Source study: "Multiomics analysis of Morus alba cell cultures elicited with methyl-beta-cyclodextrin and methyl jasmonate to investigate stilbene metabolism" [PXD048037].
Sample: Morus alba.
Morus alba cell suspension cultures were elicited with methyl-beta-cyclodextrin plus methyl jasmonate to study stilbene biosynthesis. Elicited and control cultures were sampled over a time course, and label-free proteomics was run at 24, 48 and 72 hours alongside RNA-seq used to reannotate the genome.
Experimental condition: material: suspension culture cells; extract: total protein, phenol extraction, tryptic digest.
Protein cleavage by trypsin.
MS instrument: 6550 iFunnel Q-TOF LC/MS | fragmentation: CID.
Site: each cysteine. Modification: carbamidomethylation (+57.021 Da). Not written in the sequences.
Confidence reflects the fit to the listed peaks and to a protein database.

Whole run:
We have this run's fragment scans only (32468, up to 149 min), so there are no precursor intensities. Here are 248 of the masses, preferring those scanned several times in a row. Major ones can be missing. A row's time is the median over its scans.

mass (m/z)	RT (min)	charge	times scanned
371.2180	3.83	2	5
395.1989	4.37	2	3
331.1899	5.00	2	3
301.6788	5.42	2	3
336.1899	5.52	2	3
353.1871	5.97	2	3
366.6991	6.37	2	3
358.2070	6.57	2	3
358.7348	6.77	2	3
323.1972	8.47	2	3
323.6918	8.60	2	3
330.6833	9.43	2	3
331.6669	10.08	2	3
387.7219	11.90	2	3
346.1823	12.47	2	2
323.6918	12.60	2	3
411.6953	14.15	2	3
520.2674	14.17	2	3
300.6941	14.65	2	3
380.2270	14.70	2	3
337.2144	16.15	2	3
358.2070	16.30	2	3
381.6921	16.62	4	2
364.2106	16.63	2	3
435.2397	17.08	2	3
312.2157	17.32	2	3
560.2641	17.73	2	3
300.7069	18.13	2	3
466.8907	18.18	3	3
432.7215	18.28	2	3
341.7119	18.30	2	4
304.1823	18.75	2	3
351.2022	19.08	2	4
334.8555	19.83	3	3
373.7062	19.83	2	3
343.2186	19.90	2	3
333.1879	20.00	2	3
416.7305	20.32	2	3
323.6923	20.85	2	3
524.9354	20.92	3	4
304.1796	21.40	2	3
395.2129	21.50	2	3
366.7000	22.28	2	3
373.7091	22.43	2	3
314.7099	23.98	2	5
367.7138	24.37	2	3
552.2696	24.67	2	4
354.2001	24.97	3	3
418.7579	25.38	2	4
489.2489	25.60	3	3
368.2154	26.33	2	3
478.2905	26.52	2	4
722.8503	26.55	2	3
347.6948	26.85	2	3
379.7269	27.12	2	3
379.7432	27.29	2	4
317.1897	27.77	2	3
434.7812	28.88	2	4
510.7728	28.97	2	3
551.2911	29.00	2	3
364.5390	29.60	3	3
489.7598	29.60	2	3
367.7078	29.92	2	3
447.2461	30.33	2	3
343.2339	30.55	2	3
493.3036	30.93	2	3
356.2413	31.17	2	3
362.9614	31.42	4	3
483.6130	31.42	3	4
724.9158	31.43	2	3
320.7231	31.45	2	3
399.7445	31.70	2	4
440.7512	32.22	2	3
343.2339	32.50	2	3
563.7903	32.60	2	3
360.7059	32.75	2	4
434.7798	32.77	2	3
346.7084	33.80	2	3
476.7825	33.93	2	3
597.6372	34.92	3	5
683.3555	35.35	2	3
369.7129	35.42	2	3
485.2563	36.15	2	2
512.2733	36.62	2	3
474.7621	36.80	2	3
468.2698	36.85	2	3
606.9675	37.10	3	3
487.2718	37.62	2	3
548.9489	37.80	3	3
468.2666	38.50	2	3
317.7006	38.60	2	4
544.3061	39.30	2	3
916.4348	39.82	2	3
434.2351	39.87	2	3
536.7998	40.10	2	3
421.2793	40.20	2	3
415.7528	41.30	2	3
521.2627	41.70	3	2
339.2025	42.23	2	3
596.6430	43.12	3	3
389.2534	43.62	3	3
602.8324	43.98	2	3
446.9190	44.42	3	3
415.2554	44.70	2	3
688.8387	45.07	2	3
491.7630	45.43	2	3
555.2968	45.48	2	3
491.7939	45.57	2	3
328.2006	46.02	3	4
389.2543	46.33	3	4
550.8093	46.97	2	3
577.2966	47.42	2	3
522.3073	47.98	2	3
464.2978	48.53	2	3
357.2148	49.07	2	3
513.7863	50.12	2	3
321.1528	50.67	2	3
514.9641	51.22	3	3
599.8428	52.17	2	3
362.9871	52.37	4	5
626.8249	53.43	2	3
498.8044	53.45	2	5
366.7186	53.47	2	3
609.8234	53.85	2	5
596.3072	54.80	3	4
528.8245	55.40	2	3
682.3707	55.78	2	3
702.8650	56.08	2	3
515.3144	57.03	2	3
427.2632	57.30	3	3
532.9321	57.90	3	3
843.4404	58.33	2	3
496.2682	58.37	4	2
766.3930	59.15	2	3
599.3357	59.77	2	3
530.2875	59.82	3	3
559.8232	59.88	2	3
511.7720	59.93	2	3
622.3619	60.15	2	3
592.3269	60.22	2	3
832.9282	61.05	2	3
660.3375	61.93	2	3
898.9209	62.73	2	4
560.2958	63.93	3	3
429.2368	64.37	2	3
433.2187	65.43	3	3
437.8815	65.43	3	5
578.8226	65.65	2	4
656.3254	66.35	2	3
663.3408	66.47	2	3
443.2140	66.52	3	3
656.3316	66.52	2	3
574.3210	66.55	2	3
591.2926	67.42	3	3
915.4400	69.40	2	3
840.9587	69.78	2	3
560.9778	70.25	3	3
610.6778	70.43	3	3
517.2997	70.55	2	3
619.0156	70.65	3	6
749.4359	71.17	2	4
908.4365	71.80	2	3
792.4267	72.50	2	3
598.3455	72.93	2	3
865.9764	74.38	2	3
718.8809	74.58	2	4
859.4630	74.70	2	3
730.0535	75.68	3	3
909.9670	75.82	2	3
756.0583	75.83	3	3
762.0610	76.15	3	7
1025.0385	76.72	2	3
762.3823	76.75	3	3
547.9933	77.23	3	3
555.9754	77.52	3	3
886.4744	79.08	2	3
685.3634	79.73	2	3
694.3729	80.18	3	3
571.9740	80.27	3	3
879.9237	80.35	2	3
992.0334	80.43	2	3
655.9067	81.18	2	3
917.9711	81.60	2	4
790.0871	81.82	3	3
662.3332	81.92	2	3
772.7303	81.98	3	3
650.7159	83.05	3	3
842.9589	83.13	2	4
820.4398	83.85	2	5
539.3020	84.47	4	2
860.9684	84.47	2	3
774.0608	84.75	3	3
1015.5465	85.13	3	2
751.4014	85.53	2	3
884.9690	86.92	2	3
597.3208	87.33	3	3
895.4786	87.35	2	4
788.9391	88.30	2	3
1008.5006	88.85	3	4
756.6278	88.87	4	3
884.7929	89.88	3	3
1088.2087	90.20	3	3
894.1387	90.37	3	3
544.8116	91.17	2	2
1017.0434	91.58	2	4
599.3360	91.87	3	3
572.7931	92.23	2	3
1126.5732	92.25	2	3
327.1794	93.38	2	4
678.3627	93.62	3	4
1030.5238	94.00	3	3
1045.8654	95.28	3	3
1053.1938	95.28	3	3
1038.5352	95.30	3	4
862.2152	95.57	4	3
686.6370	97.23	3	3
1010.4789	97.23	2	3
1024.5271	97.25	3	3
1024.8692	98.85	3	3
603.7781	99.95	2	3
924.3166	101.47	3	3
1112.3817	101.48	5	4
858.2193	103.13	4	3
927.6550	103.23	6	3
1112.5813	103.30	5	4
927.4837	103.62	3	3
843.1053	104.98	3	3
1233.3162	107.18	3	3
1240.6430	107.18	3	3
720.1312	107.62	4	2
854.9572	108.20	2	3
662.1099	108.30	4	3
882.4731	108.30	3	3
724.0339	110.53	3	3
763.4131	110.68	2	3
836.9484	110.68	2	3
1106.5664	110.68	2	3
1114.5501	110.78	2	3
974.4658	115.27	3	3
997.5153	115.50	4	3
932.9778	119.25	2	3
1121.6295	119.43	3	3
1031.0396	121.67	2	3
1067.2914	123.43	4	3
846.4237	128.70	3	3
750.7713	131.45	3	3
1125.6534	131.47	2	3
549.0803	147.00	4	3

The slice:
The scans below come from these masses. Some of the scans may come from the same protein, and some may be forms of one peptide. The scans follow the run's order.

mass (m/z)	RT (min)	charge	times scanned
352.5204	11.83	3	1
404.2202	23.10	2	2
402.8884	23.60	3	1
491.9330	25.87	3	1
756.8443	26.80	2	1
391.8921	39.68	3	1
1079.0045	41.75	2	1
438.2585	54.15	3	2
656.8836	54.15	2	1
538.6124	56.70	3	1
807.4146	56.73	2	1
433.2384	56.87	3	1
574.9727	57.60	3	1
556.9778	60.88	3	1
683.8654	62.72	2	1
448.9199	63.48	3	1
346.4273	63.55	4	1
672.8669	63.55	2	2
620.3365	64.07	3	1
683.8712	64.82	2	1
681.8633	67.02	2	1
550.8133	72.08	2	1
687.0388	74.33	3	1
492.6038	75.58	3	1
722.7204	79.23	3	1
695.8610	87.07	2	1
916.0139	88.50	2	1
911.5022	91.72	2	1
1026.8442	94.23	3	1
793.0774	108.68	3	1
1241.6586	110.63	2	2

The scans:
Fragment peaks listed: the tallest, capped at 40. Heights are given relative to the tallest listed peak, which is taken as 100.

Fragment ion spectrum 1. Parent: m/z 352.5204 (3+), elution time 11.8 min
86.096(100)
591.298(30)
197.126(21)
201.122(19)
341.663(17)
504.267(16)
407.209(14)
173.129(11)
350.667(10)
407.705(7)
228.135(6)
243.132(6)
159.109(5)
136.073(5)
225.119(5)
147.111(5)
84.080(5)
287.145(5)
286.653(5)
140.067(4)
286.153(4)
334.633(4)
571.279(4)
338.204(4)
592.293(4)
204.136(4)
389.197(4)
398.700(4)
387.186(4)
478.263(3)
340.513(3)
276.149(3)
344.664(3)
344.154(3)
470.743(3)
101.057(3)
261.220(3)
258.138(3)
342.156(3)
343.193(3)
What it could be:
  EIIETEHGK (90%)
Source protein: N-carbamoylputrescine amidase (L484_022327, W9QRK3, Morus notabilis)
Interpreted peaks:
86.096(100) imm(L/I)
591.298(30) unknown
197.126(21) unknown
201.122(19) unknown
341.663(17) y6-H2O++
504.267(16) unknown
407.209(14) y7++
173.129(11) unknown
350.667(10) y6++
407.705(7) unknown
228.135(6) unknown
243.132(6) b2+
159.109(5) unknown
136.073(5) unknown
225.119(5) unknown
147.111(5) y1+
84.080(5) imm(K-NH3)
287.145(5) unknown
286.653(5) unknown
140.067(4) unknown
286.153(4) unknown
334.633(4) unknown
571.279(4) y5+
338.204(4) b3-H2O+
592.293(4) unknown
204.136(4) y2+
389.197(4) unknown
398.700(4) y7-NH3++
387.186(4) unknown
478.263(3) unknown
340.513(3) unknown
276.149(3) unknown
344.664(3) unknown
344.154(3) unknown
470.743(3) unknown
101.057(3) unknown
261.220(3) unknown
258.138(3) unknown
342.156(3) y6-NH3++
343.193(3) unknown

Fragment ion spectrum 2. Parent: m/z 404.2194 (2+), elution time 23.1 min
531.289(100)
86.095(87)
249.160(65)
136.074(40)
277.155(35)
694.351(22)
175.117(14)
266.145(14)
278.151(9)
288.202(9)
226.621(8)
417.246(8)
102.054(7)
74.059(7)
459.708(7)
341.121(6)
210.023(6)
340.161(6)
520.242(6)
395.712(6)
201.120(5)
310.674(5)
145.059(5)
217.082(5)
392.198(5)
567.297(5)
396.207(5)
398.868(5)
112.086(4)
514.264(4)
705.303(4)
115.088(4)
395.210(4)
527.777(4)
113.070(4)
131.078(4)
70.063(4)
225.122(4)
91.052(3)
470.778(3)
What it could be:
  YLGGELR (30%)
Source protein: R13L1/DRL21-like LRR repeat region domain-containing protein (L484_016248, W9REP6, Morus notabilis), if the peptide is right
Interpreted peaks:
531.289(100) y5+
86.095(87) imm(L/I)
249.160(65) a2+
136.074(40) imm(Y)
277.155(35) b2+
694.351(22) unknown
175.117(14) y1+
266.145(14) y5++
278.151(9) unknown
288.202(9) y2+
226.621(8) unknown
417.246(8) y3+
102.054(7) unknown
74.059(7) unknown
459.708(7) unknown
341.121(6) unknown
210.023(6) unknown
340.161(6) unknown
520.242(6) b5+
395.712(6) prec-NH3++
201.120(5) unknown
310.674(5) unknown
145.059(5) unknown
217.082(5) unknown
392.198(5) unknown
567.297(5) unknown
396.207(5) unknown
398.868(5) unknown
112.086(4) imm(R-NH3)
514.264(4) y5-NH3+
705.303(4) unknown
115.088(4) unknown
395.210(4) unknown
527.777(4) unknown
113.070(4) unknown
131.078(4) unknown
70.063(4) unknown
225.122(4) unknown
91.052(3) unknown
470.778(3) unknown

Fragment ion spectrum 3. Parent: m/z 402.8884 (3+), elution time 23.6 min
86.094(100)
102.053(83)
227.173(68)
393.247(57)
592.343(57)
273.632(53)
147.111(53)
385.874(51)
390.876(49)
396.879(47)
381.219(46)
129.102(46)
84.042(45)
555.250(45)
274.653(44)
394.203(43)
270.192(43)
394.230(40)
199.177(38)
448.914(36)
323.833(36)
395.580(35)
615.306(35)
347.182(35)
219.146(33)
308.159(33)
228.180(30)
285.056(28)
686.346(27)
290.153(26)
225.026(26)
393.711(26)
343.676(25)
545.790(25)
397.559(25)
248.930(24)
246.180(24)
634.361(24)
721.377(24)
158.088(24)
What it could be:
  LRSEEAQFVK (99%)
Source protein: Uncharacterized protein (L484_002346, W9RR71, Morus notabilis)
Interpreted peaks:
86.094(100) imm(L/I)
102.053(83) imm(E)
227.173(68) unknown
393.247(57) y3+
592.343(57) y5+
273.632(53) unknown
147.111(53) y1+
385.874(51) unknown
390.876(49) unknown
396.879(47) prec-H2O+++
381.219(46) unknown
129.102(46) y1-H2O+
84.042(45) unknown
555.250(45) unknown
274.653(44) unknown
394.203(43) unknown
270.192(43) b2+
394.230(40) unknown
199.177(38) unknown
448.914(36) unknown
323.833(36) unknown
395.580(35) unknown
615.306(35) b5+
347.182(35) unknown
219.146(33) unknown
308.159(33) b5++
228.180(30) unknown
285.056(28) unknown
686.346(27) b6+
290.153(26) unknown
225.026(26) unknown
393.711(26) unknown
343.676(25) b6++
545.790(25) unknown
397.559(25) unknown
248.930(24) unknown
246.180(24) y2+
634.361(24) unknown
721.377(24) y6+
158.088(24) unknown

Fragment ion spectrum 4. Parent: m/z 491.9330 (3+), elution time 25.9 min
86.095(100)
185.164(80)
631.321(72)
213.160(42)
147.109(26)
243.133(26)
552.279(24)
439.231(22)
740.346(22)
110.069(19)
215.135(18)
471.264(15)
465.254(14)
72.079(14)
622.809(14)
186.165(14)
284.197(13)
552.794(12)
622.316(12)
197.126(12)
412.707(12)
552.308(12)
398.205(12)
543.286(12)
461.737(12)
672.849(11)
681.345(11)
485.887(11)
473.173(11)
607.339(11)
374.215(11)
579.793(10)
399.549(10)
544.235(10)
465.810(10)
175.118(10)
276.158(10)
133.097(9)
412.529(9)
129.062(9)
What it could be:
  LVSAHASQQIYTR (90%)
Source protein: 40S ribosomal protein S25 (L484_008757, W9SFQ2, Morus notabilis)
Interpreted peaks:
86.095(100) imm(L/I)
185.164(80) a2+
631.321(72) y11++
213.160(42) b2+
147.109(26) unknown
243.133(26) unknown
552.279(24) y9++
439.231(22) y3+
740.346(22) unknown
110.069(19) imm(H)
215.135(18) unknown
471.264(15) unknown
465.254(14) unknown
72.079(14) imm(V)
622.809(14) y11-NH3++
186.165(14) unknown
284.197(13) unknown
552.794(12) unknown
622.316(12) y11-H2O++
197.126(12) unknown
412.707(12) unknown
552.308(12) y4+
398.205(12) unknown
543.286(12) y9-H2O++
461.737(12) b9++
672.849(11) unknown
681.345(11) unknown
485.887(11) unknown
473.173(11) unknown
607.339(11) unknown
374.215(11) unknown
579.793(10) unknown
399.549(10) unknown
544.235(10) unknown
465.810(10) unknown
175.118(10) y1+
276.158(10) unknown
133.097(9) unknown
412.529(9) unknown
129.062(9) unknown

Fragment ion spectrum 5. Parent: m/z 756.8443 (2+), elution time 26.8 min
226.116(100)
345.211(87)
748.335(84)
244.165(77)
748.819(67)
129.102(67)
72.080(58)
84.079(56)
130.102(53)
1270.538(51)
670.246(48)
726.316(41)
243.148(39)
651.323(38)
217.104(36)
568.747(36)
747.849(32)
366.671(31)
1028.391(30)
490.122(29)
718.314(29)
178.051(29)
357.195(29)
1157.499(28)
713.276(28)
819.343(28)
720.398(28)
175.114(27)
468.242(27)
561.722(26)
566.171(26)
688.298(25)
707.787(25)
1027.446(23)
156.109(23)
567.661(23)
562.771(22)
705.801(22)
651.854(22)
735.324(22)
What it could be:
  NKNEYCMEVTPK (90%)
Source protein: UTP--glucose-1-phosphate uridylyltransferase (L484_007784, W9S3E1, Morus notabilis)
Interpreted peaks:
226.116(100) b2-NH3+
345.211(87) y3+
748.335(84) prec-NH3++
244.165(77) y2+
748.819(67) unknown
129.102(67) y1-H2O+
72.080(58) imm(V)
84.079(56) unknown
130.102(53) unknown
1270.538(51) y10+
670.246(48) unknown
726.316(41) unknown
243.148(39) b2+
651.323(38) unknown
217.104(36) unknown
568.747(36) unknown
747.849(32) prec-H2O++
366.671(31) unknown
1028.391(30) unknown
490.122(29) unknown
718.314(29) unknown
178.051(29) unknown
357.195(29) b3+
1157.499(28) unknown
713.276(28) unknown
819.343(28) unknown
720.398(28) unknown
175.114(27) unknown
468.242(27) unknown
561.722(26) unknown
566.171(26) unknown
688.298(25) unknown
707.787(25) unknown
1027.446(23) y8+
156.109(23) unknown
567.661(23) unknown
562.771(22) unknown
705.801(22) unknown
651.854(22) unknown
735.324(22) unknown

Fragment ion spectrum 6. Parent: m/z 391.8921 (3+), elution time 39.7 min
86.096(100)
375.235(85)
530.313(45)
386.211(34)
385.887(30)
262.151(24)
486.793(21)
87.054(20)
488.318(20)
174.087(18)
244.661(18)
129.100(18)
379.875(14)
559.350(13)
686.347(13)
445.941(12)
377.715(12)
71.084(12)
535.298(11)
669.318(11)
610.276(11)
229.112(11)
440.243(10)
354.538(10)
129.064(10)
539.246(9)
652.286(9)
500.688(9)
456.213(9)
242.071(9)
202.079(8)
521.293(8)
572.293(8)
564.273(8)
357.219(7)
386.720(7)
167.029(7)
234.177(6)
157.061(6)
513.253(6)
What it could be:
  NSGKLDALLSR (99%)
Source protein: UTP--glucose-1-phosphate uridylyltransferase (L484_007784, W9S3E1, Morus notabilis)
Interpreted peaks:
86.096(100) imm(L/I)
375.235(85) y3+
530.313(45) y10++
386.211(34) prec-NH3+++
385.887(30) prec-H2O+++
262.151(24) y2+
486.793(21) y9++
87.054(20) a1+
488.318(20) y4+
174.087(18) a2+
244.661(18) y4++
129.100(18) unknown
379.875(14) unknown
559.350(13) y5+
686.347(13) b7+
445.941(12) unknown
377.715(12) unknown
71.084(12) unknown
535.298(11) unknown
669.318(11) b7-NH3+
610.276(11) unknown
229.112(11) unknown
440.243(10) unknown
354.538(10) unknown
129.064(10) unknown
539.246(9) unknown
652.286(9) unknown
500.688(9) unknown
456.213(9) unknown
242.071(9) unknown
202.079(8) b2+
521.293(8) unknown
572.293(8) unknown
564.273(8) unknown
357.219(7) y3-H2O+
386.720(7) unknown
167.029(7) unknown
234.177(6) unknown
157.061(6) unknown
513.253(6) unknown

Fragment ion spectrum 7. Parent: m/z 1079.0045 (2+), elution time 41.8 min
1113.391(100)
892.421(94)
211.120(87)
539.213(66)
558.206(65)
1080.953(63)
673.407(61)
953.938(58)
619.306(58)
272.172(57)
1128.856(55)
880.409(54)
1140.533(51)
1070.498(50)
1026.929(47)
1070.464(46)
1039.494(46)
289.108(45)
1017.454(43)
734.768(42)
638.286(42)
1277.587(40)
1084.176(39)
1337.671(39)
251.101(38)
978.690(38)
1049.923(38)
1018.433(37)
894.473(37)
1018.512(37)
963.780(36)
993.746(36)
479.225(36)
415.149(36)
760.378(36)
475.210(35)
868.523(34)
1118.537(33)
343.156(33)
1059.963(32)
What it could be:
  YSSSNVEIHTFNQSQYPR (90%)
Source protein: UTP--glucose-1-phosphate uridylyltransferase (L484_007784, W9S3E1, Morus notabilis)
Interpreted peaks:
1113.391(100) unknown
892.421(94) y7+
211.120(87) unknown
539.213(66) b5+
558.206(65) unknown
1080.953(63) unknown
673.407(61) unknown
953.938(58) y16++
619.306(58) unknown
272.172(57) y2+
1128.856(55) unknown
880.409(54) b8+
1140.533(51) y9+
1070.498(50) prec-NH3++
1026.929(47) unknown
1070.464(46) unknown
1039.494(46) y8+
289.108(45) unknown
1017.454(43) b9+
734.768(42) unknown
638.286(42) b6+
1277.587(40) y10+
1084.176(39) unknown
1337.671(39) unknown
251.101(38) b2+
978.690(38) unknown
1049.923(38) unknown
1018.433(37) unknown
894.473(37) unknown
1018.512(37) unknown
963.780(36) unknown
993.746(36) unknown
479.225(36) unknown
415.149(36) unknown
760.378(36) y12++
475.210(35) unknown
868.523(34) unknown
1118.537(33) unknown
343.156(33) unknown
1059.963(32) unknown

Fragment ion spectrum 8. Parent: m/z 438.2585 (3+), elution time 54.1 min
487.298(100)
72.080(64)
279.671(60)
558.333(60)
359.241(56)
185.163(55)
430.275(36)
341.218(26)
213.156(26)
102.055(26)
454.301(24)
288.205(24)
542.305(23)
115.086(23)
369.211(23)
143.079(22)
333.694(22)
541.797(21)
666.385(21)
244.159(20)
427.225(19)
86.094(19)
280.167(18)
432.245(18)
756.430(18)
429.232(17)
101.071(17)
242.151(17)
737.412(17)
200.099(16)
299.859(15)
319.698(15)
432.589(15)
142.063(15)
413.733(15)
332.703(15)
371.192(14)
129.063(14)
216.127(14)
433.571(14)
What it could be:
  VLQLETAAGAAIR (99%)
Source protein: UTP--glucose-1-phosphate uridylyltransferase (L484_007784, W9S3E1, Morus notabilis)
Interpreted peaks:
487.298(100) y5+
72.080(64) imm(V)
279.671(60) y6++
558.333(60) y6+
359.241(56) y3+
185.163(55) a2+
430.275(36) y4+
341.218(26) b3+
213.156(26) b2+
102.055(26) imm(E)
454.301(24) b4+
288.205(24) y2+
542.305(23) unknown
115.086(23) unknown
369.211(23) unknown
143.079(22) unknown
333.694(22) unknown
541.797(21) y11-H2O++
666.385(21) b6-H2O+
244.159(20) unknown
427.225(19) unknown
86.094(19) imm(L/I)
280.167(18) unknown
432.245(18) unknown
756.430(18) unknown
429.232(17) unknown
101.071(17) imm(Q)
242.151(17) internal LQ
737.412(17) b7-H2O+
200.099(16) unknown
299.859(15) unknown
319.698(15) unknown
432.589(15) prec-NH3+++
142.063(15) unknown
413.733(15) unknown
332.703(15) unknown
371.192(14) internal QLE
129.063(14) unknown
216.127(14) unknown
433.571(14) unknown

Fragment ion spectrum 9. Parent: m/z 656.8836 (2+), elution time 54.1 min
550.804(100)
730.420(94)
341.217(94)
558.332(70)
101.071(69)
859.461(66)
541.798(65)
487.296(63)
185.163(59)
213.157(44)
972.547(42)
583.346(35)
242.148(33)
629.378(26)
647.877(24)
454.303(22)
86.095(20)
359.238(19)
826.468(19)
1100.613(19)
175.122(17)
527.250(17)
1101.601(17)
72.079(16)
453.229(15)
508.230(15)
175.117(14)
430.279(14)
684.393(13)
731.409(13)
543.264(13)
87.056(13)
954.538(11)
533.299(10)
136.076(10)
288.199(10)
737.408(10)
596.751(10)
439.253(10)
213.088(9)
Same neutral mass as scan 8, at another charge and at about the same time. Shared peaks include that scan's b2+, b3+, b4+, y2+, y3+, y4+, y5+ and y6+.
What it could be:
  VLQLETAAGAAIR (99%)
Source protein: UTP--glucose-1-phosphate uridylyltransferase (L484_007784, W9S3E1, Morus notabilis)
Interpreted peaks:
550.804(100) y11++
730.420(94) y8+
341.217(94) b3+
558.332(70) y6+
101.071(69) imm(Q)
859.461(66) y9+
541.798(65) y11-H2O++
487.296(63) y5+
185.163(59) a2+
213.157(44) b2+
972.547(42) y10+
583.346(35) b5+
242.148(33) internal LQ
629.378(26) y7+
647.877(24) prec-H2O++
454.303(22) b4+
86.095(20) imm(L/I)
359.238(19) y3+
826.468(19) b8+
1100.613(19) y11+
175.122(17) unknown
527.250(17) unknown
1101.601(17) unknown
72.079(16) imm(V)
453.229(15) unknown
508.230(15) unknown
175.117(14) y1+
430.279(14) y4+
684.393(13) b6+
731.409(13) unknown
543.264(13) unknown
87.056(13) unknown
954.538(11) b10+
533.299(10) unknown
136.076(10) unknown
288.199(10) y2+
737.408(10) b7-H2O+
596.751(10) unknown
439.253(10) unknown
213.088(9) unknown

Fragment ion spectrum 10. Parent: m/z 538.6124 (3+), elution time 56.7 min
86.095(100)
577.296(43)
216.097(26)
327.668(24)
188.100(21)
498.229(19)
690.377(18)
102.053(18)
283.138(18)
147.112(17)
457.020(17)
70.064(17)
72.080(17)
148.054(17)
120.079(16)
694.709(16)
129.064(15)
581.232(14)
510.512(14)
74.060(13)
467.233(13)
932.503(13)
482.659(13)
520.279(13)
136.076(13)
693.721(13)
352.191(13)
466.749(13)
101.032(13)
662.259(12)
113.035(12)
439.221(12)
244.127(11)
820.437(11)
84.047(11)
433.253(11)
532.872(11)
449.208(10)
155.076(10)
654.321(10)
What it could be:
  TNPANPSIELGPEFK (99%)
Source protein: UTP--glucose-1-phosphate uridylyltransferase (L484_007784, W9S3E1, Morus notabilis)
Interpreted peaks:
86.095(100) imm(L/I)
577.296(43) y5+
216.097(26) b2+
327.668(24) unknown
188.100(21) a2+
498.229(19) b5+
690.377(18) y6+
102.053(18) imm(E)
283.138(18) internal NPA
147.112(17) y1+
457.020(17) unknown
70.064(17) imm(P)
72.080(17) unknown
148.054(17) unknown
120.079(16) imm(F)
694.709(16) unknown
129.064(15) unknown
581.232(14) unknown
510.512(14) unknown
74.060(13) y1++
467.233(13) unknown
932.503(13) y8+
482.659(13) unknown
520.279(13) y4+
136.076(13) unknown
693.721(13) unknown
352.191(13) unknown
466.749(13) unknown
101.032(13) unknown
662.259(12) unknown
113.035(12) unknown
439.221(12) unknown
244.127(11) unknown
820.437(11) unknown
84.047(11) unknown
433.253(11) unknown
532.872(11) unknown
449.208(10) unknown
155.076(10) unknown
654.321(10) unknown

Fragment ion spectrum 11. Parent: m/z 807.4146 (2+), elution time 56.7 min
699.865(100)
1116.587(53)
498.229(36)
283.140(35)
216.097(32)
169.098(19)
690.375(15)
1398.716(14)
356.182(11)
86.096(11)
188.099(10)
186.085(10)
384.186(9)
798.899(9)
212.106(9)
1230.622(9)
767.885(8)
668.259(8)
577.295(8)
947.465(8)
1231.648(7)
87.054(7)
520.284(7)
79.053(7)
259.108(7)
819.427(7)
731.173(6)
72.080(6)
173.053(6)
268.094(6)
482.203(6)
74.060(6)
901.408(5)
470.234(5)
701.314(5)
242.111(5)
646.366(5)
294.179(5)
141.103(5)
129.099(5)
Same neutral mass as scan 10, at another charge and at about the same time. Recurring here: scan 10's b2+, b5+, y5+ and y6+.
What it could be:
  TNPANPSIELGPEFK (99%)
Source protein: UTP--glucose-1-phosphate uridylyltransferase (L484_007784, W9S3E1, Morus notabilis)
Interpreted peaks:
699.865(100) y13++
1116.587(53) y10+
498.229(36) b5+
283.140(35) internal NPA
216.097(32) b2+
169.098(19) internal PA
690.375(15) y6+
1398.716(14) y13+
356.182(11) unknown
86.096(11) imm(L/I)
188.099(10) a2+
186.085(10) internal AN
384.186(9) b4+
798.899(9) prec-NH3++
212.106(9) unknown
1230.622(9) y11+
767.885(8) unknown
668.259(8) unknown
577.295(8) y5+
947.465(8) unknown
1231.648(7) unknown
87.054(7) imm(N)
520.284(7) unknown
79.053(7) unknown
259.108(7) unknown
819.427(7) y7+
731.173(6) unknown
72.080(6) unknown
173.053(6) unknown
268.094(6) unknown
482.203(6) unknown
74.060(6) a1+
901.408(5) unknown
470.234(5) a5+
701.314(5) unknown
242.111(5) unknown
646.366(5) unknown
294.179(5) y2+
141.103(5) internal PA-CO
129.099(5) unknown

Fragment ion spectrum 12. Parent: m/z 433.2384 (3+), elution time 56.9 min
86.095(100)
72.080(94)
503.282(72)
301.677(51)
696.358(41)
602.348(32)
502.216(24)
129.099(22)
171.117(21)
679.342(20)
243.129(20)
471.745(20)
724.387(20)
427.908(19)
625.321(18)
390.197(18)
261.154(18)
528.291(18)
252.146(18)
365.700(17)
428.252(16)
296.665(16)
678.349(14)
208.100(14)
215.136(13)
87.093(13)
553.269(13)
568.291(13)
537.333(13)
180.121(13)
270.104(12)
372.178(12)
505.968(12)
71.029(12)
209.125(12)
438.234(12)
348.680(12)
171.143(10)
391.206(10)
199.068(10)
What it could be:
  LEIPDGAVLENK (99%)
Source protein: UTP--glucose-1-phosphate uridylyltransferase (L484_007784, W9S3E1, Morus notabilis)
Interpreted peaks:
86.095(100) imm(L/I)
72.080(94) imm(V)
503.282(72) y4+
301.677(51) y5++
696.358(41) b7+
602.348(32) y5+
502.216(24) unknown
129.099(22) unknown
171.117(21) unknown
679.342(20) unknown
243.129(20) unknown
471.745(20) y9++
724.387(20) unknown
427.908(19) unknown
625.321(18) b6+
390.197(18) y3+
261.154(18) y2+
528.291(18) y10++
252.146(18) y4++
365.700(17) unknown
428.252(16) unknown
296.665(16) unknown
678.349(14) b7-H2O+
208.100(14) unknown
215.136(13) a2+
87.093(13) unknown
553.269(13) unknown
568.291(13) b5+
537.333(13) unknown
180.121(13) unknown
270.104(12) unknown
372.178(12) unknown
505.968(12) unknown
71.029(12) unknown
209.125(12) unknown
438.234(12) unknown
348.680(12) unknown
171.143(10) unknown
391.206(10) unknown
199.068(10) unknown

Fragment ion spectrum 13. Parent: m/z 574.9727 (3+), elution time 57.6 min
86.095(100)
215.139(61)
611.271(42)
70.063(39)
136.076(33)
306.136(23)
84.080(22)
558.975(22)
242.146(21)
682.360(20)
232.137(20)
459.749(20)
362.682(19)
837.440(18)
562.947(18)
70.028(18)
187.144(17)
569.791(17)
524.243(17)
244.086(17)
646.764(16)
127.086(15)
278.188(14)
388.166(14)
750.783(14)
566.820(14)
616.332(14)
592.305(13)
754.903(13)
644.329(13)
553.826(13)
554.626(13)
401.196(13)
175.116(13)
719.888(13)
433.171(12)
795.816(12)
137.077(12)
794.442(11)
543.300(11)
What it could be: unassigned

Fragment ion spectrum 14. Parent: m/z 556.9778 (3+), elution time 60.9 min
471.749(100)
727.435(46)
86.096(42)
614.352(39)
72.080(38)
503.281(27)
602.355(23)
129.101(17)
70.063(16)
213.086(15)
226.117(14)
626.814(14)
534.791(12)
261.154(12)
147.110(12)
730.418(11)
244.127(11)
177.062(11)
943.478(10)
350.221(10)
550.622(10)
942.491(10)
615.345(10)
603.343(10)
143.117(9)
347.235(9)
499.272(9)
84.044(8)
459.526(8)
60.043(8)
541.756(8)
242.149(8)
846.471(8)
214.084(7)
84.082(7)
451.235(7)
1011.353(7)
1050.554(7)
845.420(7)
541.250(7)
Compared with scan 12, the neutral mass is about 371.22 Da heavier. Recurring here: that scan's y2+, y4+, y5+ and y9++.
What it could be:
  SGVKLEIPDGAVLENK (99%)
Source protein: UTP--glucose-1-phosphate uridylyltransferase (L484_007784, W9S3E1, Morus notabilis)
Interpreted peaks:
471.749(100) y9++
727.435(46) b7+
86.096(42) imm(L/I)
614.352(39) b6+
72.080(38) imm(V)
503.281(27) y4+
602.355(23) y5+
129.101(17) y1-H2O+
70.063(16) imm(P)
213.086(15) internal PD
226.117(14) b3-H2O+
626.814(14) unknown
534.791(12) unknown
261.154(12) y2+
147.110(12) unknown
730.418(11) y7+
244.127(11) b3+
177.062(11) unknown
943.478(10) unknown
350.221(10) unknown
550.622(10) unknown
942.491(10) y9+
615.345(10) unknown
603.343(10) unknown
143.117(9) unknown
347.235(9) unknown
499.272(9) unknown
84.044(8) imm(E-H2O)
459.526(8) unknown
60.043(8) unknown
541.756(8) unknown
242.149(8) unknown
846.471(8) unknown
214.084(7) unknown
84.082(7) unknown
451.235(7) unknown
1011.353(7) unknown
1050.554(7) b11-NH3+
845.420(7) y8+
541.250(7) unknown

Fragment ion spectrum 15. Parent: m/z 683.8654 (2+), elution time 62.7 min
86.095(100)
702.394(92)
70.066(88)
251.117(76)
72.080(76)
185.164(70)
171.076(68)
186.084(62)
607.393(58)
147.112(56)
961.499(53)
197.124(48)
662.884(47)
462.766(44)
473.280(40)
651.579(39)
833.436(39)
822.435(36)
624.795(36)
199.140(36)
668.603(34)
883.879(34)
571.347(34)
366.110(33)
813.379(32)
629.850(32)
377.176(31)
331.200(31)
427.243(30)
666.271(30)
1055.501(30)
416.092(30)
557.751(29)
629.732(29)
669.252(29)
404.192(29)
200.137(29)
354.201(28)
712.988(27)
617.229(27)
What it could be: no confident match

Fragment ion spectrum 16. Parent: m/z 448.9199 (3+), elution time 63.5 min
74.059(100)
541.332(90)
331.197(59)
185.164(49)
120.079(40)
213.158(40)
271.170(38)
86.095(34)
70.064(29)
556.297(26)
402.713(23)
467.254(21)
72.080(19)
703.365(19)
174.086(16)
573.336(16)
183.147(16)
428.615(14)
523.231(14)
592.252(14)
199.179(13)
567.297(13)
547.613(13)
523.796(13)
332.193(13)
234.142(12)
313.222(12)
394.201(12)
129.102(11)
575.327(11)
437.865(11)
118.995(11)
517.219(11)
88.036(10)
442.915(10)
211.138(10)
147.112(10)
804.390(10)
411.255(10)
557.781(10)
What it could be:
  LVVEDFTPLPSK (99%)
Source protein: UTP--glucose-1-phosphate uridylyltransferase (L484_007784, W9S3E1, Morus notabilis)
Interpreted peaks:
74.059(100) y1++
541.332(90) y5+
331.197(59) y3+
185.164(49) a2+
120.079(40) imm(F)
213.158(40) b2+
271.170(38) y5++
86.095(34) imm(L/I)
70.064(29) imm(P)
556.297(26) b5+
402.713(23) unknown
467.254(21) unknown
72.080(19) imm(V)
703.365(19) b6+
174.086(16) unknown
573.336(16) unknown
183.147(16) unknown
428.615(14) unknown
523.231(14) unknown
592.252(14) unknown
199.179(13) unknown
567.297(13) unknown
547.613(13) unknown
523.796(13) unknown
332.193(13) unknown
234.142(12) y2+
313.222(12) unknown
394.201(12) unknown
129.102(11) y1-H2O+
575.327(11) unknown
437.865(11) unknown
118.995(11) unknown
517.219(11) unknown
88.036(10) unknown
442.915(10) prec-H2O+++
211.138(10) unknown
147.112(10) y1+
804.390(10) unknown
411.255(10) unknown
557.781(10) unknown

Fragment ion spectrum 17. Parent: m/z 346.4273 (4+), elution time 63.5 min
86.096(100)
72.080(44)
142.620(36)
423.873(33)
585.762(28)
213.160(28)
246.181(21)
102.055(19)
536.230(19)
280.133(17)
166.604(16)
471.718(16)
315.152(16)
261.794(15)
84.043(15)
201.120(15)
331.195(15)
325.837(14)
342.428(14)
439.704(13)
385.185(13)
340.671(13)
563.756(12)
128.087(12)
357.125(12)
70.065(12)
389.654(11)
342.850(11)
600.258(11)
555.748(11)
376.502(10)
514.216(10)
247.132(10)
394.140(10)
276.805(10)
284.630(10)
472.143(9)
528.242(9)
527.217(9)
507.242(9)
What it could be: unknown

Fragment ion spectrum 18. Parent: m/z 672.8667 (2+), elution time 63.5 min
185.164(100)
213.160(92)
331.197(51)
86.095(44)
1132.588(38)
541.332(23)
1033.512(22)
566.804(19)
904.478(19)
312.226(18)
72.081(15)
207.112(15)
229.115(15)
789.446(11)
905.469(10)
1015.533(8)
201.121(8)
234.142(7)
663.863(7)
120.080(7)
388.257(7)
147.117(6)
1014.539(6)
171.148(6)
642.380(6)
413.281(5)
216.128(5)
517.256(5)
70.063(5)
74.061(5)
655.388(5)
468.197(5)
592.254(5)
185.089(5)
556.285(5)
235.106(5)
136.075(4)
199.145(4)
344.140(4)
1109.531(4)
The same neutral mass as scan 16, in a different charge state and at about the same time. The peaks in common include scan 16's b2+, y2+, y3+ and y5+.
What it could be:
  LVVEDFTPLPSK (90%)
Source protein: UTP--glucose-1-phosphate uridylyltransferase (L484_007784, W9S3E1, Morus notabilis)
Interpreted peaks:
185.164(100) a2+
213.160(92) b2+
331.197(51) y3+
86.095(44) imm(L/I)
1132.588(38) y10+
541.332(23) y5+
1033.512(22) y9+
566.804(19) y10++
904.478(19) y8+
312.226(18) b3+
72.081(15) imm(V)
207.112(15) unknown
229.115(15) unknown
789.446(11) y7+
905.469(10) unknown
1015.533(8) unknown
201.121(8) unknown
234.142(7) y2+
663.863(7) prec-H2O++
120.080(7) imm(F)
388.257(7) unknown
147.117(6) unknown
1014.539(6) b9+
171.148(6) internal VV-CO
642.380(6) y6+
413.281(5) unknown
216.128(5) unknown
517.256(5) y9++
70.063(5) imm(P)
74.061(5) imm(T)
655.388(5) unknown
468.197(5) unknown
592.254(5) unknown
185.089(5) unknown
556.285(5) unknown
235.106(5) unknown
136.075(4) unknown
199.145(4) internal VV
344.140(4) unknown
1109.531(4) unknown

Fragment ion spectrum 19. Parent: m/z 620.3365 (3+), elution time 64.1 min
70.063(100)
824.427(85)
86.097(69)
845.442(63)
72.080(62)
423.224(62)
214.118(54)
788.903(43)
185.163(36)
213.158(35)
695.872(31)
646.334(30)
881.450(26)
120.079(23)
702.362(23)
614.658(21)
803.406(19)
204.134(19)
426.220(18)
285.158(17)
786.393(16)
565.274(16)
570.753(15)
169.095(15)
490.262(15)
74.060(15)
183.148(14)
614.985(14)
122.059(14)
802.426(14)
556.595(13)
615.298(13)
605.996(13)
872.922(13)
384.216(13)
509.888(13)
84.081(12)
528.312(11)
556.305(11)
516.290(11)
What it could be:
  LVVEDFTPLPSK[Carbamyl]GQTGK (40%)
Source protein: UTP--glucose-1-phosphate uridylyltransferase (L484_007784, W9S3E1, Morus notabilis), if the peptide is right
Interpreted peaks:
70.063(100) imm(P)
824.427(85) unknown
86.097(69) imm(L/I)
845.442(63) y8+
72.080(62) imm(V)
423.224(62) y8++
214.118(54) unknown
788.903(43) unknown
185.163(36) a2+
213.158(35) b2+
695.872(31) unknown
646.334(30) unknown
881.450(26) unknown
120.079(23) imm(F)
702.362(23) unknown
614.658(21) prec-NH3+++
803.406(19) unknown
204.134(19) y2+
426.220(18) unknown
285.158(17) unknown
786.393(16) b7-H2O+
565.274(16) unknown
570.753(15) unknown
169.095(15) unknown
490.262(15) y5+
74.060(15) y1++
183.148(14) unknown
614.985(14) unknown
122.059(14) unknown
802.426(14) unknown
556.595(13) unknown
615.298(13) unknown
605.996(13) unknown
872.922(13) unknown
384.216(13) unknown
509.888(13) unknown
84.081(12) imm(K-NH3)
528.312(11) unknown
556.305(11) b5+
516.290(11) unknown

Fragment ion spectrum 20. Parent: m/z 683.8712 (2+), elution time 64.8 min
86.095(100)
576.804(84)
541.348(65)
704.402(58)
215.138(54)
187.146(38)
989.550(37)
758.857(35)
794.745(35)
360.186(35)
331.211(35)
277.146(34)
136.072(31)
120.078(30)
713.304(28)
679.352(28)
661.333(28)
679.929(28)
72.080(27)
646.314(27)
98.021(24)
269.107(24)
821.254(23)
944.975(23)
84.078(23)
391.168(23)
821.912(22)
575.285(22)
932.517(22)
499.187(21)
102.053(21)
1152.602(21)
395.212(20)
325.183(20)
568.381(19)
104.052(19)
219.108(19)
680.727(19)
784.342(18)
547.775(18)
What it could be:
  ITYGDIYPLGVR (99%)
Source protein: L-ascorbate oxidase-like protein (L484_014340, W9RW65, Morus notabilis)
Interpreted peaks:
86.095(100) imm(L/I)
576.804(84) y10++
541.348(65) y5+
704.402(58) y6+
215.138(54) b2+
187.146(38) a2+
989.550(37) y9+
758.857(35) unknown
794.745(35) unknown
360.186(35) b3-H2O+
331.211(35) y3+
277.146(34) unknown
136.072(31) unknown
120.078(30) unknown
713.304(28) unknown
679.352(28) unknown
661.333(28) unknown
679.929(28) unknown
72.080(27) imm(V)
646.314(27) unknown
98.021(24) unknown
269.107(24) unknown
821.254(23) unknown
944.975(23) unknown
84.078(23) unknown
391.168(23) unknown
821.912(22) unknown
575.285(22) unknown
932.517(22) y8+
499.187(21) unknown
102.053(21) unknown
1152.602(21) y10+
395.212(20) unknown
325.183(20) unknown
568.381(19) unknown
104.052(19) unknown
219.108(19) unknown
680.727(19) unknown
784.342(18) unknown
547.775(18) unknown

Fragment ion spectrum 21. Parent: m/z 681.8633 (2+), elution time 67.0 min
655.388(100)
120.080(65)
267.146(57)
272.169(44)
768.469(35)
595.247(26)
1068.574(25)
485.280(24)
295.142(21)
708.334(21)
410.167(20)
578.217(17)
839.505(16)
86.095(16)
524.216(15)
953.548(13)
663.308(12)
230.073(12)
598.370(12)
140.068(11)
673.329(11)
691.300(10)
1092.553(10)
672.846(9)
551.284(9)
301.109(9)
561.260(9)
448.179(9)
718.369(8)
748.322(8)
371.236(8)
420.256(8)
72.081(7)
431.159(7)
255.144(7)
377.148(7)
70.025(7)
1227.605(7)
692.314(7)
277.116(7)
What it could be:
  FFDNAIGINVPR (99%)
Source protein: UTP--glucose-1-phosphate uridylyltransferase (L484_007784, W9S3E1, Morus notabilis)
Interpreted peaks:
655.388(100) y6+
120.080(65) imm(F)
267.146(57) a2+
272.169(44) y2+
768.469(35) y7+
595.247(26) b5+
1068.574(25) y10+
485.280(24) y4+
295.142(21) b2+
708.334(21) b6+
410.167(20) b3+
578.217(17) b5-NH3+
839.505(16) y8+
86.095(16) imm(L/I)
524.216(15) b4+
953.548(13) y9+
663.308(12) unknown
230.073(12) unknown
598.370(12) y5+
140.068(11) unknown
673.329(11) unknown
691.300(10) b6-NH3+
1092.553(10) unknown
672.846(9) prec-H2O++
551.284(9) unknown
301.109(9) unknown
561.260(9) unknown
448.179(9) internal FDNA
718.369(8) unknown
748.322(8) b7-NH3+
371.236(8) y3+
420.256(8) y8++
72.081(7) imm(V)
431.159(7) unknown
255.144(7) y2-NH3+
377.148(7) unknown
70.025(7) unknown
1227.605(7) unknown
692.314(7) unknown
277.116(7) unknown

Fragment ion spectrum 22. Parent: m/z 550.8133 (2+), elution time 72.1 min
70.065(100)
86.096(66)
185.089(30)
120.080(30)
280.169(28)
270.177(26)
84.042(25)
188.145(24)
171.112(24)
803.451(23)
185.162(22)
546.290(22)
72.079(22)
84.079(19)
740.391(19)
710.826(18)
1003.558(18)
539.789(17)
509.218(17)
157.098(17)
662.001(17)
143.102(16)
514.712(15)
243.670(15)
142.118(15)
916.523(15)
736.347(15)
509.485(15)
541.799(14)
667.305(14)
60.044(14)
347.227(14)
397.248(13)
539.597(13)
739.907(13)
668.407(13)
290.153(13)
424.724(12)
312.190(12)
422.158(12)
What it could be:
  PSIVELDSLK (98%)
Source protein: UTP--glucose-1-phosphate uridylyltransferase (L484_007784, W9S3E1, Morus notabilis)
Interpreted peaks:
70.065(100) imm(P)
86.096(66) imm(L/I)
185.089(30) b2+
120.080(30) unknown
280.169(28) b3-H2O+
270.177(26) a3+
84.042(25) unknown
188.145(24) unknown
171.112(24) unknown
803.451(23) y7+
185.162(22) unknown
546.290(22) unknown
72.079(22) imm(V)
84.079(19) imm(K-NH3)
740.391(19) unknown
710.826(18) unknown
1003.558(18) y9+
539.789(17) unknown
509.218(17) unknown
157.098(17) a2+
662.001(17) unknown
143.102(16) unknown
514.712(15) unknown
243.670(15) unknown
142.118(15) unknown
916.523(15) y8+
736.347(15) unknown
509.485(15) unknown
541.799(14) prec-H2O++
667.305(14) unknown
60.044(14) imm(S)
347.227(14) y3+
397.248(13) b4+
539.597(13) unknown
739.907(13) unknown
668.407(13) unknown
290.153(13) unknown
424.724(12) unknown
312.190(12) unknown
422.158(12) unknown

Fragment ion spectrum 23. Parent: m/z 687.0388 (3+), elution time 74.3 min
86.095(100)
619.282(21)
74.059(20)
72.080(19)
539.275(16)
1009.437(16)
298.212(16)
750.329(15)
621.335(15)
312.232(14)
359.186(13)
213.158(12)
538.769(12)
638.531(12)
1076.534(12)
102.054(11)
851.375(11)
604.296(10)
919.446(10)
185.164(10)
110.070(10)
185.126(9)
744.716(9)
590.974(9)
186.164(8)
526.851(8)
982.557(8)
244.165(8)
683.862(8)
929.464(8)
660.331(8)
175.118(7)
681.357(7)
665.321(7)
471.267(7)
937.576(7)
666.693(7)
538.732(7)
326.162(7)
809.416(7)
What it could be:
  LVVLK[Carbamyl]LNGGLGTTMGCTGPK (35%)
Source protein: UTP--glucose-1-phosphate uridylyltransferase (L484_007784, W9S3E1, Morus notabilis), if the peptide is right
Interpreted peaks:
86.095(100) imm(L/I)
619.282(21) y6+
74.059(20) y1++
72.080(19) imm(V)
539.275(16) unknown
1009.437(16) y10+
298.212(16) unknown
750.329(15) y7+
621.335(15) unknown
312.232(14) unknown
359.186(13) unknown
213.158(12) b2+
538.769(12) unknown
638.531(12) unknown
1076.534(12) unknown
102.054(11) unknown
851.375(11) y8+
604.296(10) unknown
919.446(10) unknown
185.164(10) a2+
110.070(10) unknown
185.126(9) unknown
744.716(9) unknown
590.974(9) unknown
186.164(8) unknown
526.851(8) unknown
982.557(8) unknown
244.165(8) y2+
683.862(8) unknown
929.464(8) unknown
660.331(8) unknown
175.118(7) unknown
681.357(7) prec-NH3+++
665.321(7) unknown
471.267(7) unknown
937.576(7) b9+
666.693(7) unknown
538.732(7) unknown
326.162(7) unknown
809.416(7) unknown

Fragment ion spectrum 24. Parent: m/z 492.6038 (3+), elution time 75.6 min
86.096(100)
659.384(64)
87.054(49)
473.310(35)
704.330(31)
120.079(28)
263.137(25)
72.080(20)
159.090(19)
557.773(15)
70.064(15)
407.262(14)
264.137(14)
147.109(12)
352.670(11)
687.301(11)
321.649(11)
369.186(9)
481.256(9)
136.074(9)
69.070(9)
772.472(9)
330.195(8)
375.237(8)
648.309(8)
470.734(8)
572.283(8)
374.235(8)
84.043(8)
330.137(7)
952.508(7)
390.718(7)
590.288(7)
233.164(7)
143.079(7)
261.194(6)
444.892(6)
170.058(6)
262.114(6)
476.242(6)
What it could be:
  IFNTNNLWVNLK (99%)
Source protein: UTP--glucose-1-phosphate uridylyltransferase (L484_007784, W9S3E1, Morus notabilis)
Interpreted peaks:
86.096(100) imm(L/I)
659.384(64) y5+
87.054(49) imm(N)
473.310(35) y4+
704.330(31) b6+
120.079(28) imm(F)
263.137(25) unknown
72.080(20) imm(V)
159.090(19) imm(W)
557.773(15) unknown
70.064(15) unknown
407.262(14) unknown
264.137(14) unknown
147.109(12) y1+
352.670(11) unknown
687.301(11) b6-NH3+
321.649(11) unknown
369.186(9) unknown
481.256(9) unknown
136.074(9) unknown
69.070(9) unknown
772.472(9) y6+
330.195(8) y5++
375.237(8) unknown
648.309(8) unknown
470.734(8) unknown
572.283(8) b5-H2O+
374.235(8) y3+
84.043(8) unknown
330.137(7) internal NTN
952.508(7) unknown
390.718(7) unknown
590.288(7) b5+
233.164(7) a2+
143.079(7) unknown
261.194(6) unknown
444.892(6) unknown
170.058(6) unknown
262.114(6) unknown
476.242(6) b4+

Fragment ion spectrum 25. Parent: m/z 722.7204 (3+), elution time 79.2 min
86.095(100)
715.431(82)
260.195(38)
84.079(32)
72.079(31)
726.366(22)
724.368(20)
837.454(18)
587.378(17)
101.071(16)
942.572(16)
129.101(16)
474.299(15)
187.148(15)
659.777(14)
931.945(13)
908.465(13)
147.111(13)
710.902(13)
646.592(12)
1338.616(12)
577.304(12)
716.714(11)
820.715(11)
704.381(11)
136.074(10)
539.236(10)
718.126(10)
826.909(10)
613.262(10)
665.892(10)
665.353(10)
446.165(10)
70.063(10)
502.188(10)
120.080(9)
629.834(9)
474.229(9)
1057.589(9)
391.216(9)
What it could be: none found

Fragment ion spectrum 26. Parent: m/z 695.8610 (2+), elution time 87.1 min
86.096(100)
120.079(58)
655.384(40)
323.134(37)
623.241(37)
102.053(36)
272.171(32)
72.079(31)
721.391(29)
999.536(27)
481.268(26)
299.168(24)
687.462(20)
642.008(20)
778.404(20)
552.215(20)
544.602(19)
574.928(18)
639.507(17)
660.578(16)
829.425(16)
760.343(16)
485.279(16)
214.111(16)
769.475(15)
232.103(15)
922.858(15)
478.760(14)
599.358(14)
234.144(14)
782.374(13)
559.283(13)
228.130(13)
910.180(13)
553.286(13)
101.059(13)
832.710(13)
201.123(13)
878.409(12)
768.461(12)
Against scan 21, the neutral mass is about 28.00 Da heavier. Shared peaks include scan 21's y2+, y4+, y6+ and y7+. Shifted by that mass: that scan's b2+ to 323.134, b4+ to 552.215, b5+ to 623.241.
What it could be:
  [Formyl]-FFDNAIGINVPR (90%)
Source protein: UTP--glucose-1-phosphate uridylyltransferase (L484_007784, W9S3E1, Morus notabilis)
Interpreted peaks:
86.096(100) imm(L/I)
120.079(58) imm(F)
655.384(40) y6+
323.134(37) b2+
623.241(37) b5+
102.053(36) unknown
272.171(32) y2+
72.079(31) imm(V)
721.391(29) unknown
999.536(27) unknown
481.268(26) unknown
299.168(24) internal NAI
687.462(20) unknown
642.008(20) unknown
778.404(20) unknown
552.215(20) b4+
544.602(19) unknown
574.928(18) unknown
639.507(17) unknown
660.578(16) unknown
829.425(16) unknown
760.343(16) unknown
485.279(16) y4+
214.111(16) unknown
769.475(15) unknown
232.103(15) unknown
922.858(15) unknown
478.760(14) unknown
599.358(14) unknown
234.144(14) unknown
782.374(13) unknown
559.283(13) unknown
228.130(13) unknown
910.180(13) unknown
553.286(13) unknown
101.059(13) unknown
832.710(13) unknown
201.123(13) unknown
878.409(12) unknown
768.461(12) y7+

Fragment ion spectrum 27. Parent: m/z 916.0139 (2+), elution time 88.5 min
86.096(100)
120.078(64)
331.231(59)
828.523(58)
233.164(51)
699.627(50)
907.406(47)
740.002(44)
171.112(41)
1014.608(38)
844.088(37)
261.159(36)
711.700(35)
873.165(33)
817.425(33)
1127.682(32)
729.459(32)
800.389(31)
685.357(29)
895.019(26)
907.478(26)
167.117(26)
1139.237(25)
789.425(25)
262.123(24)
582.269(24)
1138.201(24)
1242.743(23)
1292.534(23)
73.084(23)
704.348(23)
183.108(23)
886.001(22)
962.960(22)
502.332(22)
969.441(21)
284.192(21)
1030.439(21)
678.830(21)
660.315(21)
Against scan 24, the neutral mass is about 355.22 Da heavier. Moved by the same mass: scan 24's y1+ to 502.332 (y4+ here), y3+ to 729.459 (y6+ here), y4+ to 828.523 (y7+ here), y5+ to 1014.608 (y8+ here), y6+ to 1127.682 (y9+ here).
What it could be:
  IFNTNNLWVNLK[Carbamyl]AIK (85%)
  IFNTNNLWVNLKAIK[Carbamyl] (5%)
Source protein: UTP--glucose-1-phosphate uridylyltransferase (L484_007784, W9S3E1, Morus notabilis)
Interpreted peaks for the first candidate:
86.096(100) imm(L/I)
120.078(64) imm(F)
331.231(59) y3+
828.523(58) y7+
233.164(51) a2+
699.627(50) unknown
907.406(47) unknown
740.002(44) unknown
171.112(41) unknown
1014.608(38) y8+
844.088(37) unknown
261.159(36) b2+
711.700(35) unknown
873.165(33) unknown
817.425(33) b7+
1127.682(32) y9+
729.459(32) y6+
800.389(31) b7-NH3+
685.357(29) unknown
895.019(26) unknown
907.478(26) unknown
167.117(26) unknown
1139.237(25) unknown
789.425(25) a7+
262.123(24) unknown
582.269(24) unknown
1138.201(24) unknown
1242.743(23) unknown
1292.534(23) unknown
73.084(23) unknown
704.348(23) b6+
183.108(23) unknown
886.001(22) unknown
962.960(22) unknown
502.332(22) y4+
969.441(21) unknown
284.192(21) unknown
1030.439(21) unknown
678.830(21) unknown
660.315(21) unknown

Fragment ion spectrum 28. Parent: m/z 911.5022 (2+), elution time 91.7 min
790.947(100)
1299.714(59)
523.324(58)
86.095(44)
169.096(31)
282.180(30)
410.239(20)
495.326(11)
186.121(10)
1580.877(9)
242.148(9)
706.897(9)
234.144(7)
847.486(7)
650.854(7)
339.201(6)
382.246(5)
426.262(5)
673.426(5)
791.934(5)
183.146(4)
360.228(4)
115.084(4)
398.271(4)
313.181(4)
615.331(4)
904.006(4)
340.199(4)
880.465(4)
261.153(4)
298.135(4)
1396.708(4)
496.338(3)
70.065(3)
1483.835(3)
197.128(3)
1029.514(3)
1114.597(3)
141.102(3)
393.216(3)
What it could be:
  IGVGVTSQAQSIFDALSK at M+1 (30%)
  IGVGVTSQ[Deamidated]AQSIFDALSK (10%)
  IGVGVTSQAQ[Deamidated]SIFDALSK (5%)
Source protein: AD domain-containing protein (L484_027823, W9RCY8, Morus notabilis), if the peptide is right
Interpreted peaks for the first candidate:
790.947(100) unknown
1299.714(59) unknown
523.324(58) unknown
86.095(44) imm(L/I)
169.096(31) unknown
282.180(30) unknown
410.239(20) unknown
495.326(11) unknown
186.121(10) unknown
1580.877(9) unknown
242.148(9) unknown
706.897(9) unknown
234.144(7) y2+
847.486(7) unknown
650.854(7) unknown
339.201(6) unknown
382.246(5) unknown
426.262(5) unknown
673.426(5) unknown
791.934(5) unknown
183.146(4) unknown
360.228(4) unknown
115.084(4) unknown
398.271(4) unknown
313.181(4) unknown
615.331(4) unknown
904.006(4) unknown
340.199(4) unknown
880.465(4) y8+
261.153(4) unknown
298.135(4) unknown
1396.708(4) unknown
496.338(3) unknown
70.065(3) unknown
1483.835(3) unknown
197.128(3) unknown
1029.514(3) unknown
1114.597(3) unknown
141.102(3) unknown
393.216(3) unknown

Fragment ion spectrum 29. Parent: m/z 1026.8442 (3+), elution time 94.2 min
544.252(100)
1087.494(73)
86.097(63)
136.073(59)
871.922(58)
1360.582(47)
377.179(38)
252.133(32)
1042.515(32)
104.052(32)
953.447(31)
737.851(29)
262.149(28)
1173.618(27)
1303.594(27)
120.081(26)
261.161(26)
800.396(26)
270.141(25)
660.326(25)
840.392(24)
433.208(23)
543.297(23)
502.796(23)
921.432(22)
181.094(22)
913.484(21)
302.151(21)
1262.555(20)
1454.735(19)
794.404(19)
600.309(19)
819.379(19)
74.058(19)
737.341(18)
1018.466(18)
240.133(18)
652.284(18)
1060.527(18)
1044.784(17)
What it could be:
  AMVLQGAEILFYPTAIGSEPQDQELDSR (90%)
Source protein: N-carbamoylputrescine amidase (L484_022327, W9QRK3, Morus notabilis)
Interpreted peaks:
544.252(100) y9++
1087.494(73) y9+
86.097(63) imm(L/I)
136.073(59) imm(Y)
871.922(58) y16++
1360.582(47) y12+
377.179(38) y3+
252.133(32) internal PTA-H2O
1042.515(32) unknown
104.052(32) imm(M)
953.447(31) y17++
737.851(29) unknown
262.149(28) y2+
1173.618(27) b11+
1303.594(27) y11+
120.081(26) imm(F)
261.161(26) unknown
800.396(26) b8+
270.141(25) internal PTA
660.326(25) unknown
840.392(24) unknown
433.208(23) internal YPTA
543.297(23) b5+
502.796(23) unknown
921.432(22) unknown
181.094(22) unknown
913.484(21) b9+
302.151(21) b3+
1262.555(20) unknown
1454.735(19) unknown
794.404(19) unknown
600.309(19) b6+
819.379(19) unknown
74.058(19) unknown
737.341(18) y13++
1018.466(18) y18-NH3++
240.133(18) unknown
652.284(18) y11++
1060.527(18) unknown
1044.784(17) unknown

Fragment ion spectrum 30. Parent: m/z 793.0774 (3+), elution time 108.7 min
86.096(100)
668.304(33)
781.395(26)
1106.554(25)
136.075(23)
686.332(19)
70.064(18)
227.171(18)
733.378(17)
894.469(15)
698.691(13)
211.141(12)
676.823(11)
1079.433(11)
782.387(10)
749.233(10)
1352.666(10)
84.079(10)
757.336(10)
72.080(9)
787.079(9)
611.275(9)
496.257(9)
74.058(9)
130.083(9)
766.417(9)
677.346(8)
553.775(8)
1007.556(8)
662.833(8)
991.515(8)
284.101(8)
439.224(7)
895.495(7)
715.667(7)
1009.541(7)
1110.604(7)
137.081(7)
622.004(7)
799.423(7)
What it could be:
  IPVPFPDPAGDYTILIGDWYK (99%)
Source protein: L-ascorbate oxidase-like protein (L484_014340, W9RW65, Morus notabilis)
Interpreted peaks:
86.096(100) imm(L/I)
668.304(33) y5+
781.395(26) y6+
1106.554(25) b11+
136.075(23) imm(Y)
686.332(19) unknown
70.064(18) imm(P)
227.171(18) unknown
733.378(17) unknown
894.469(15) y7+
698.691(13) unknown
211.141(12) b2+
676.823(11) unknown
1079.433(11) unknown
782.387(10) unknown
749.233(10) unknown
1352.666(10) b13-H2O+
84.079(10) unknown
757.336(10) unknown
72.080(9) imm(V)
787.079(9) prec-H2O+++
611.275(9) y4+
496.257(9) y3+
74.058(9) unknown
130.083(9) unknown
766.417(9) b7+
677.346(8) unknown
553.775(8) unknown
1007.556(8) y8+
662.833(8) unknown
991.515(8) b10+
284.101(8) unknown
439.224(7) y7-NH3++
895.495(7) unknown
715.667(7) unknown
1009.541(7) unknown
1110.604(7) unknown
137.081(7) unknown
622.004(7) unknown
799.423(7) unknown

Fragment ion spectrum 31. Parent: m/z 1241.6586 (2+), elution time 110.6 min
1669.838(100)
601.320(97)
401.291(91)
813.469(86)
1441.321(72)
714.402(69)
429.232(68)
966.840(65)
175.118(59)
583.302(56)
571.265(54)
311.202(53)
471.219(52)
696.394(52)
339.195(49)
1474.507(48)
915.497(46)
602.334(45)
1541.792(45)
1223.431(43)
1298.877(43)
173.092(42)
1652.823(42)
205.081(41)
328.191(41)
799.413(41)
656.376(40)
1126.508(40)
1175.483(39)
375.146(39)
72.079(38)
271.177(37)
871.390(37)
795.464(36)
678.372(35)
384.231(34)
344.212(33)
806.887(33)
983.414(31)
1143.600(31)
What it could be:
  ATSDLLLVQSDLYTLEDGFIIR (90%)
Source protein: UTP--glucose-1-phosphate uridylyltransferase (L484_007784, W9S3E1, Morus notabilis)
Interpreted peaks:
1669.838(100) y14+
601.320(97) b6+
401.291(91) y3+
813.469(86) b8+
1441.321(72) unknown
714.402(69) b7+
429.232(68) internal SDLL
966.840(65) unknown
175.118(59) y1+
583.302(56) b6-H2O+
571.265(54) unknown
311.202(53) unknown
471.219(52) unknown
696.394(52) b7-H2O+
339.195(49) unknown
1474.507(48) unknown
915.497(46) unknown
602.334(45) unknown
1541.792(45) y13+
1223.431(43) unknown
1298.877(43) unknown
173.092(42) b2+
1652.823(42) y14-NH3+
205.081(41) unknown
328.191(41) unknown
799.413(41) unknown
656.376(40) unknown
1126.508(40) unknown
1175.483(39) unknown
375.146(39) b4+
72.079(38) imm(V)
271.177(37) y2-NH3+
871.390(37) unknown
795.464(36) b8-H2O+
678.372(35) unknown
384.231(34) unknown
344.212(33) unknown
806.887(33) unknown
983.414(31) unknown
1143.600(31) b11+

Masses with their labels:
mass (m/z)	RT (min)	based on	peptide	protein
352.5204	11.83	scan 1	EIIETEHGK	N-carbamoylputrescine amidase (W9QRK3)
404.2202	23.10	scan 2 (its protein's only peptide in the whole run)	YLGGELR (only a guess)	R13L1/DRL21-like LRR repeat region domain-containing protein (W9REP6), if the peptide is right (rests on one peptide)
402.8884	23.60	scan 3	LRSEEAQFVK	Uncharacterized protein (W9RR71)
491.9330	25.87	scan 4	LVSAHASQQIYTR	40S ribosomal protein S25 (W9SFQ2)
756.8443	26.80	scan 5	NKNEYCMEVTPK	UTP--glucose-1-phosphate uridylyltransferase (W9S3E1)
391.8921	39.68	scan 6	NSGKLDALLSR	UTP--glucose-1-phosphate uridylyltransferase (W9S3E1)
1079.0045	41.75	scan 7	YSSSNVEIHTFNQSQYPR	UTP--glucose-1-phosphate uridylyltransferase (W9S3E1)
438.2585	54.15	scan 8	VLQLETAAGAAIR	UTP--glucose-1-phosphate uridylyltransferase (W9S3E1)
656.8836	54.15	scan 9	VLQLETAAGAAIR	UTP--glucose-1-phosphate uridylyltransferase (W9S3E1)
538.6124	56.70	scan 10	TNPANPSIELGPEFK	UTP--glucose-1-phosphate uridylyltransferase (W9S3E1)
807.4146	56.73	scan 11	TNPANPSIELGPEFK	UTP--glucose-1-phosphate uridylyltransferase (W9S3E1)
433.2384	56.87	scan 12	LEIPDGAVLENK	UTP--glucose-1-phosphate uridylyltransferase (W9S3E1)
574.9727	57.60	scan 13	not assigned	-
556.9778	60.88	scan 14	SGVKLEIPDGAVLENK	UTP--glucose-1-phosphate uridylyltransferase (W9S3E1)
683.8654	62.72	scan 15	not assigned	-
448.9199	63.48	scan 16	LVVEDFTPLPSK	UTP--glucose-1-phosphate uridylyltransferase (W9S3E1)
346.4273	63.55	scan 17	not assigned	-
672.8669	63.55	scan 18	LVVEDFTPLPSK	UTP--glucose-1-phosphate uridylyltransferase (W9S3E1)
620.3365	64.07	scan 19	LVVEDFTPLPSK[Carbamyl]GQTGK (only a guess)	UTP--glucose-1-phosphate uridylyltransferase (W9S3E1), if the peptide is right
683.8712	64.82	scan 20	ITYGDIYPLGVR	L-ascorbate oxidase-like protein (W9RW65)
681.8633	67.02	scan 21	FFDNAIGINVPR	UTP--glucose-1-phosphate uridylyltransferase (W9S3E1)
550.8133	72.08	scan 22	PSIVELDSLK	UTP--glucose-1-phosphate uridylyltransferase (W9S3E1)
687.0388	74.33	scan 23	LVVLK[Carbamyl]LNGGLGTTMGCTGPK (only a guess)	UTP--glucose-1-phosphate uridylyltransferase (W9S3E1), if the peptide is right
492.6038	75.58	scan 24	IFNTNNLWVNLK	UTP--glucose-1-phosphate uridylyltransferase (W9S3E1)
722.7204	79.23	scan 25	not assigned	-
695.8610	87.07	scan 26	[Formyl]-FFDNAIGINVPR	UTP--glucose-1-phosphate uridylyltransferase (W9S3E1)
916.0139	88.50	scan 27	IFNTNNLWVNLK[Carbamyl]AIK (site uncertain)	UTP--glucose-1-phosphate uridylyltransferase (W9S3E1)
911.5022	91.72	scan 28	IGVGVTSQAQSIFDALSK at M+1 (only a guess)	AD domain-containing protein (W9RCY8), if the peptide is right
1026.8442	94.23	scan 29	AMVLQGAEILFYPTAIGSEPQDQELDSR	N-carbamoylputrescine amidase (W9QRK3)
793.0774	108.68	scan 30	IPVPFPDPAGDYTILIGDWYK	L-ascorbate oxidase-like protein (W9RW65)
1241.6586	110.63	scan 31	ATSDLLLVQSDLYTLEDGFIIR	UTP--glucose-1-phosphate uridylyltransferase (W9S3E1)

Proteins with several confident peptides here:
- Scans 1 and 29: 2 peptides of N-carbamoylputrescine amidase (L484_022327, W9QRK3, Morus notabilis). These scans cover residues 354-381 and 408-416 of its 486 residues.
- Scans 5, 6, 7, 8, 9, 10, 11, 12, 14, 16, 18, 21, 22, 24, 26, 27 and 31: 13 peptides of UTP--glucose-1-phosphate uridylyltransferase (L484_007784, W9S3E1, Morus notabilis). These scans cover residues 158-187, 209-219, 247-258, 299-313, 337-361, 369-390, 395-409, 422-431 and 454-469 of its 688 residues. Scans 19 and 23 may belong here too.
- Scans 20 and 30: 2 peptides of L-ascorbate oxidase-like protein (L484_014340, W9RW65, Morus notabilis). These scans cover residues 37-48 and 153-173 of its 548 residues.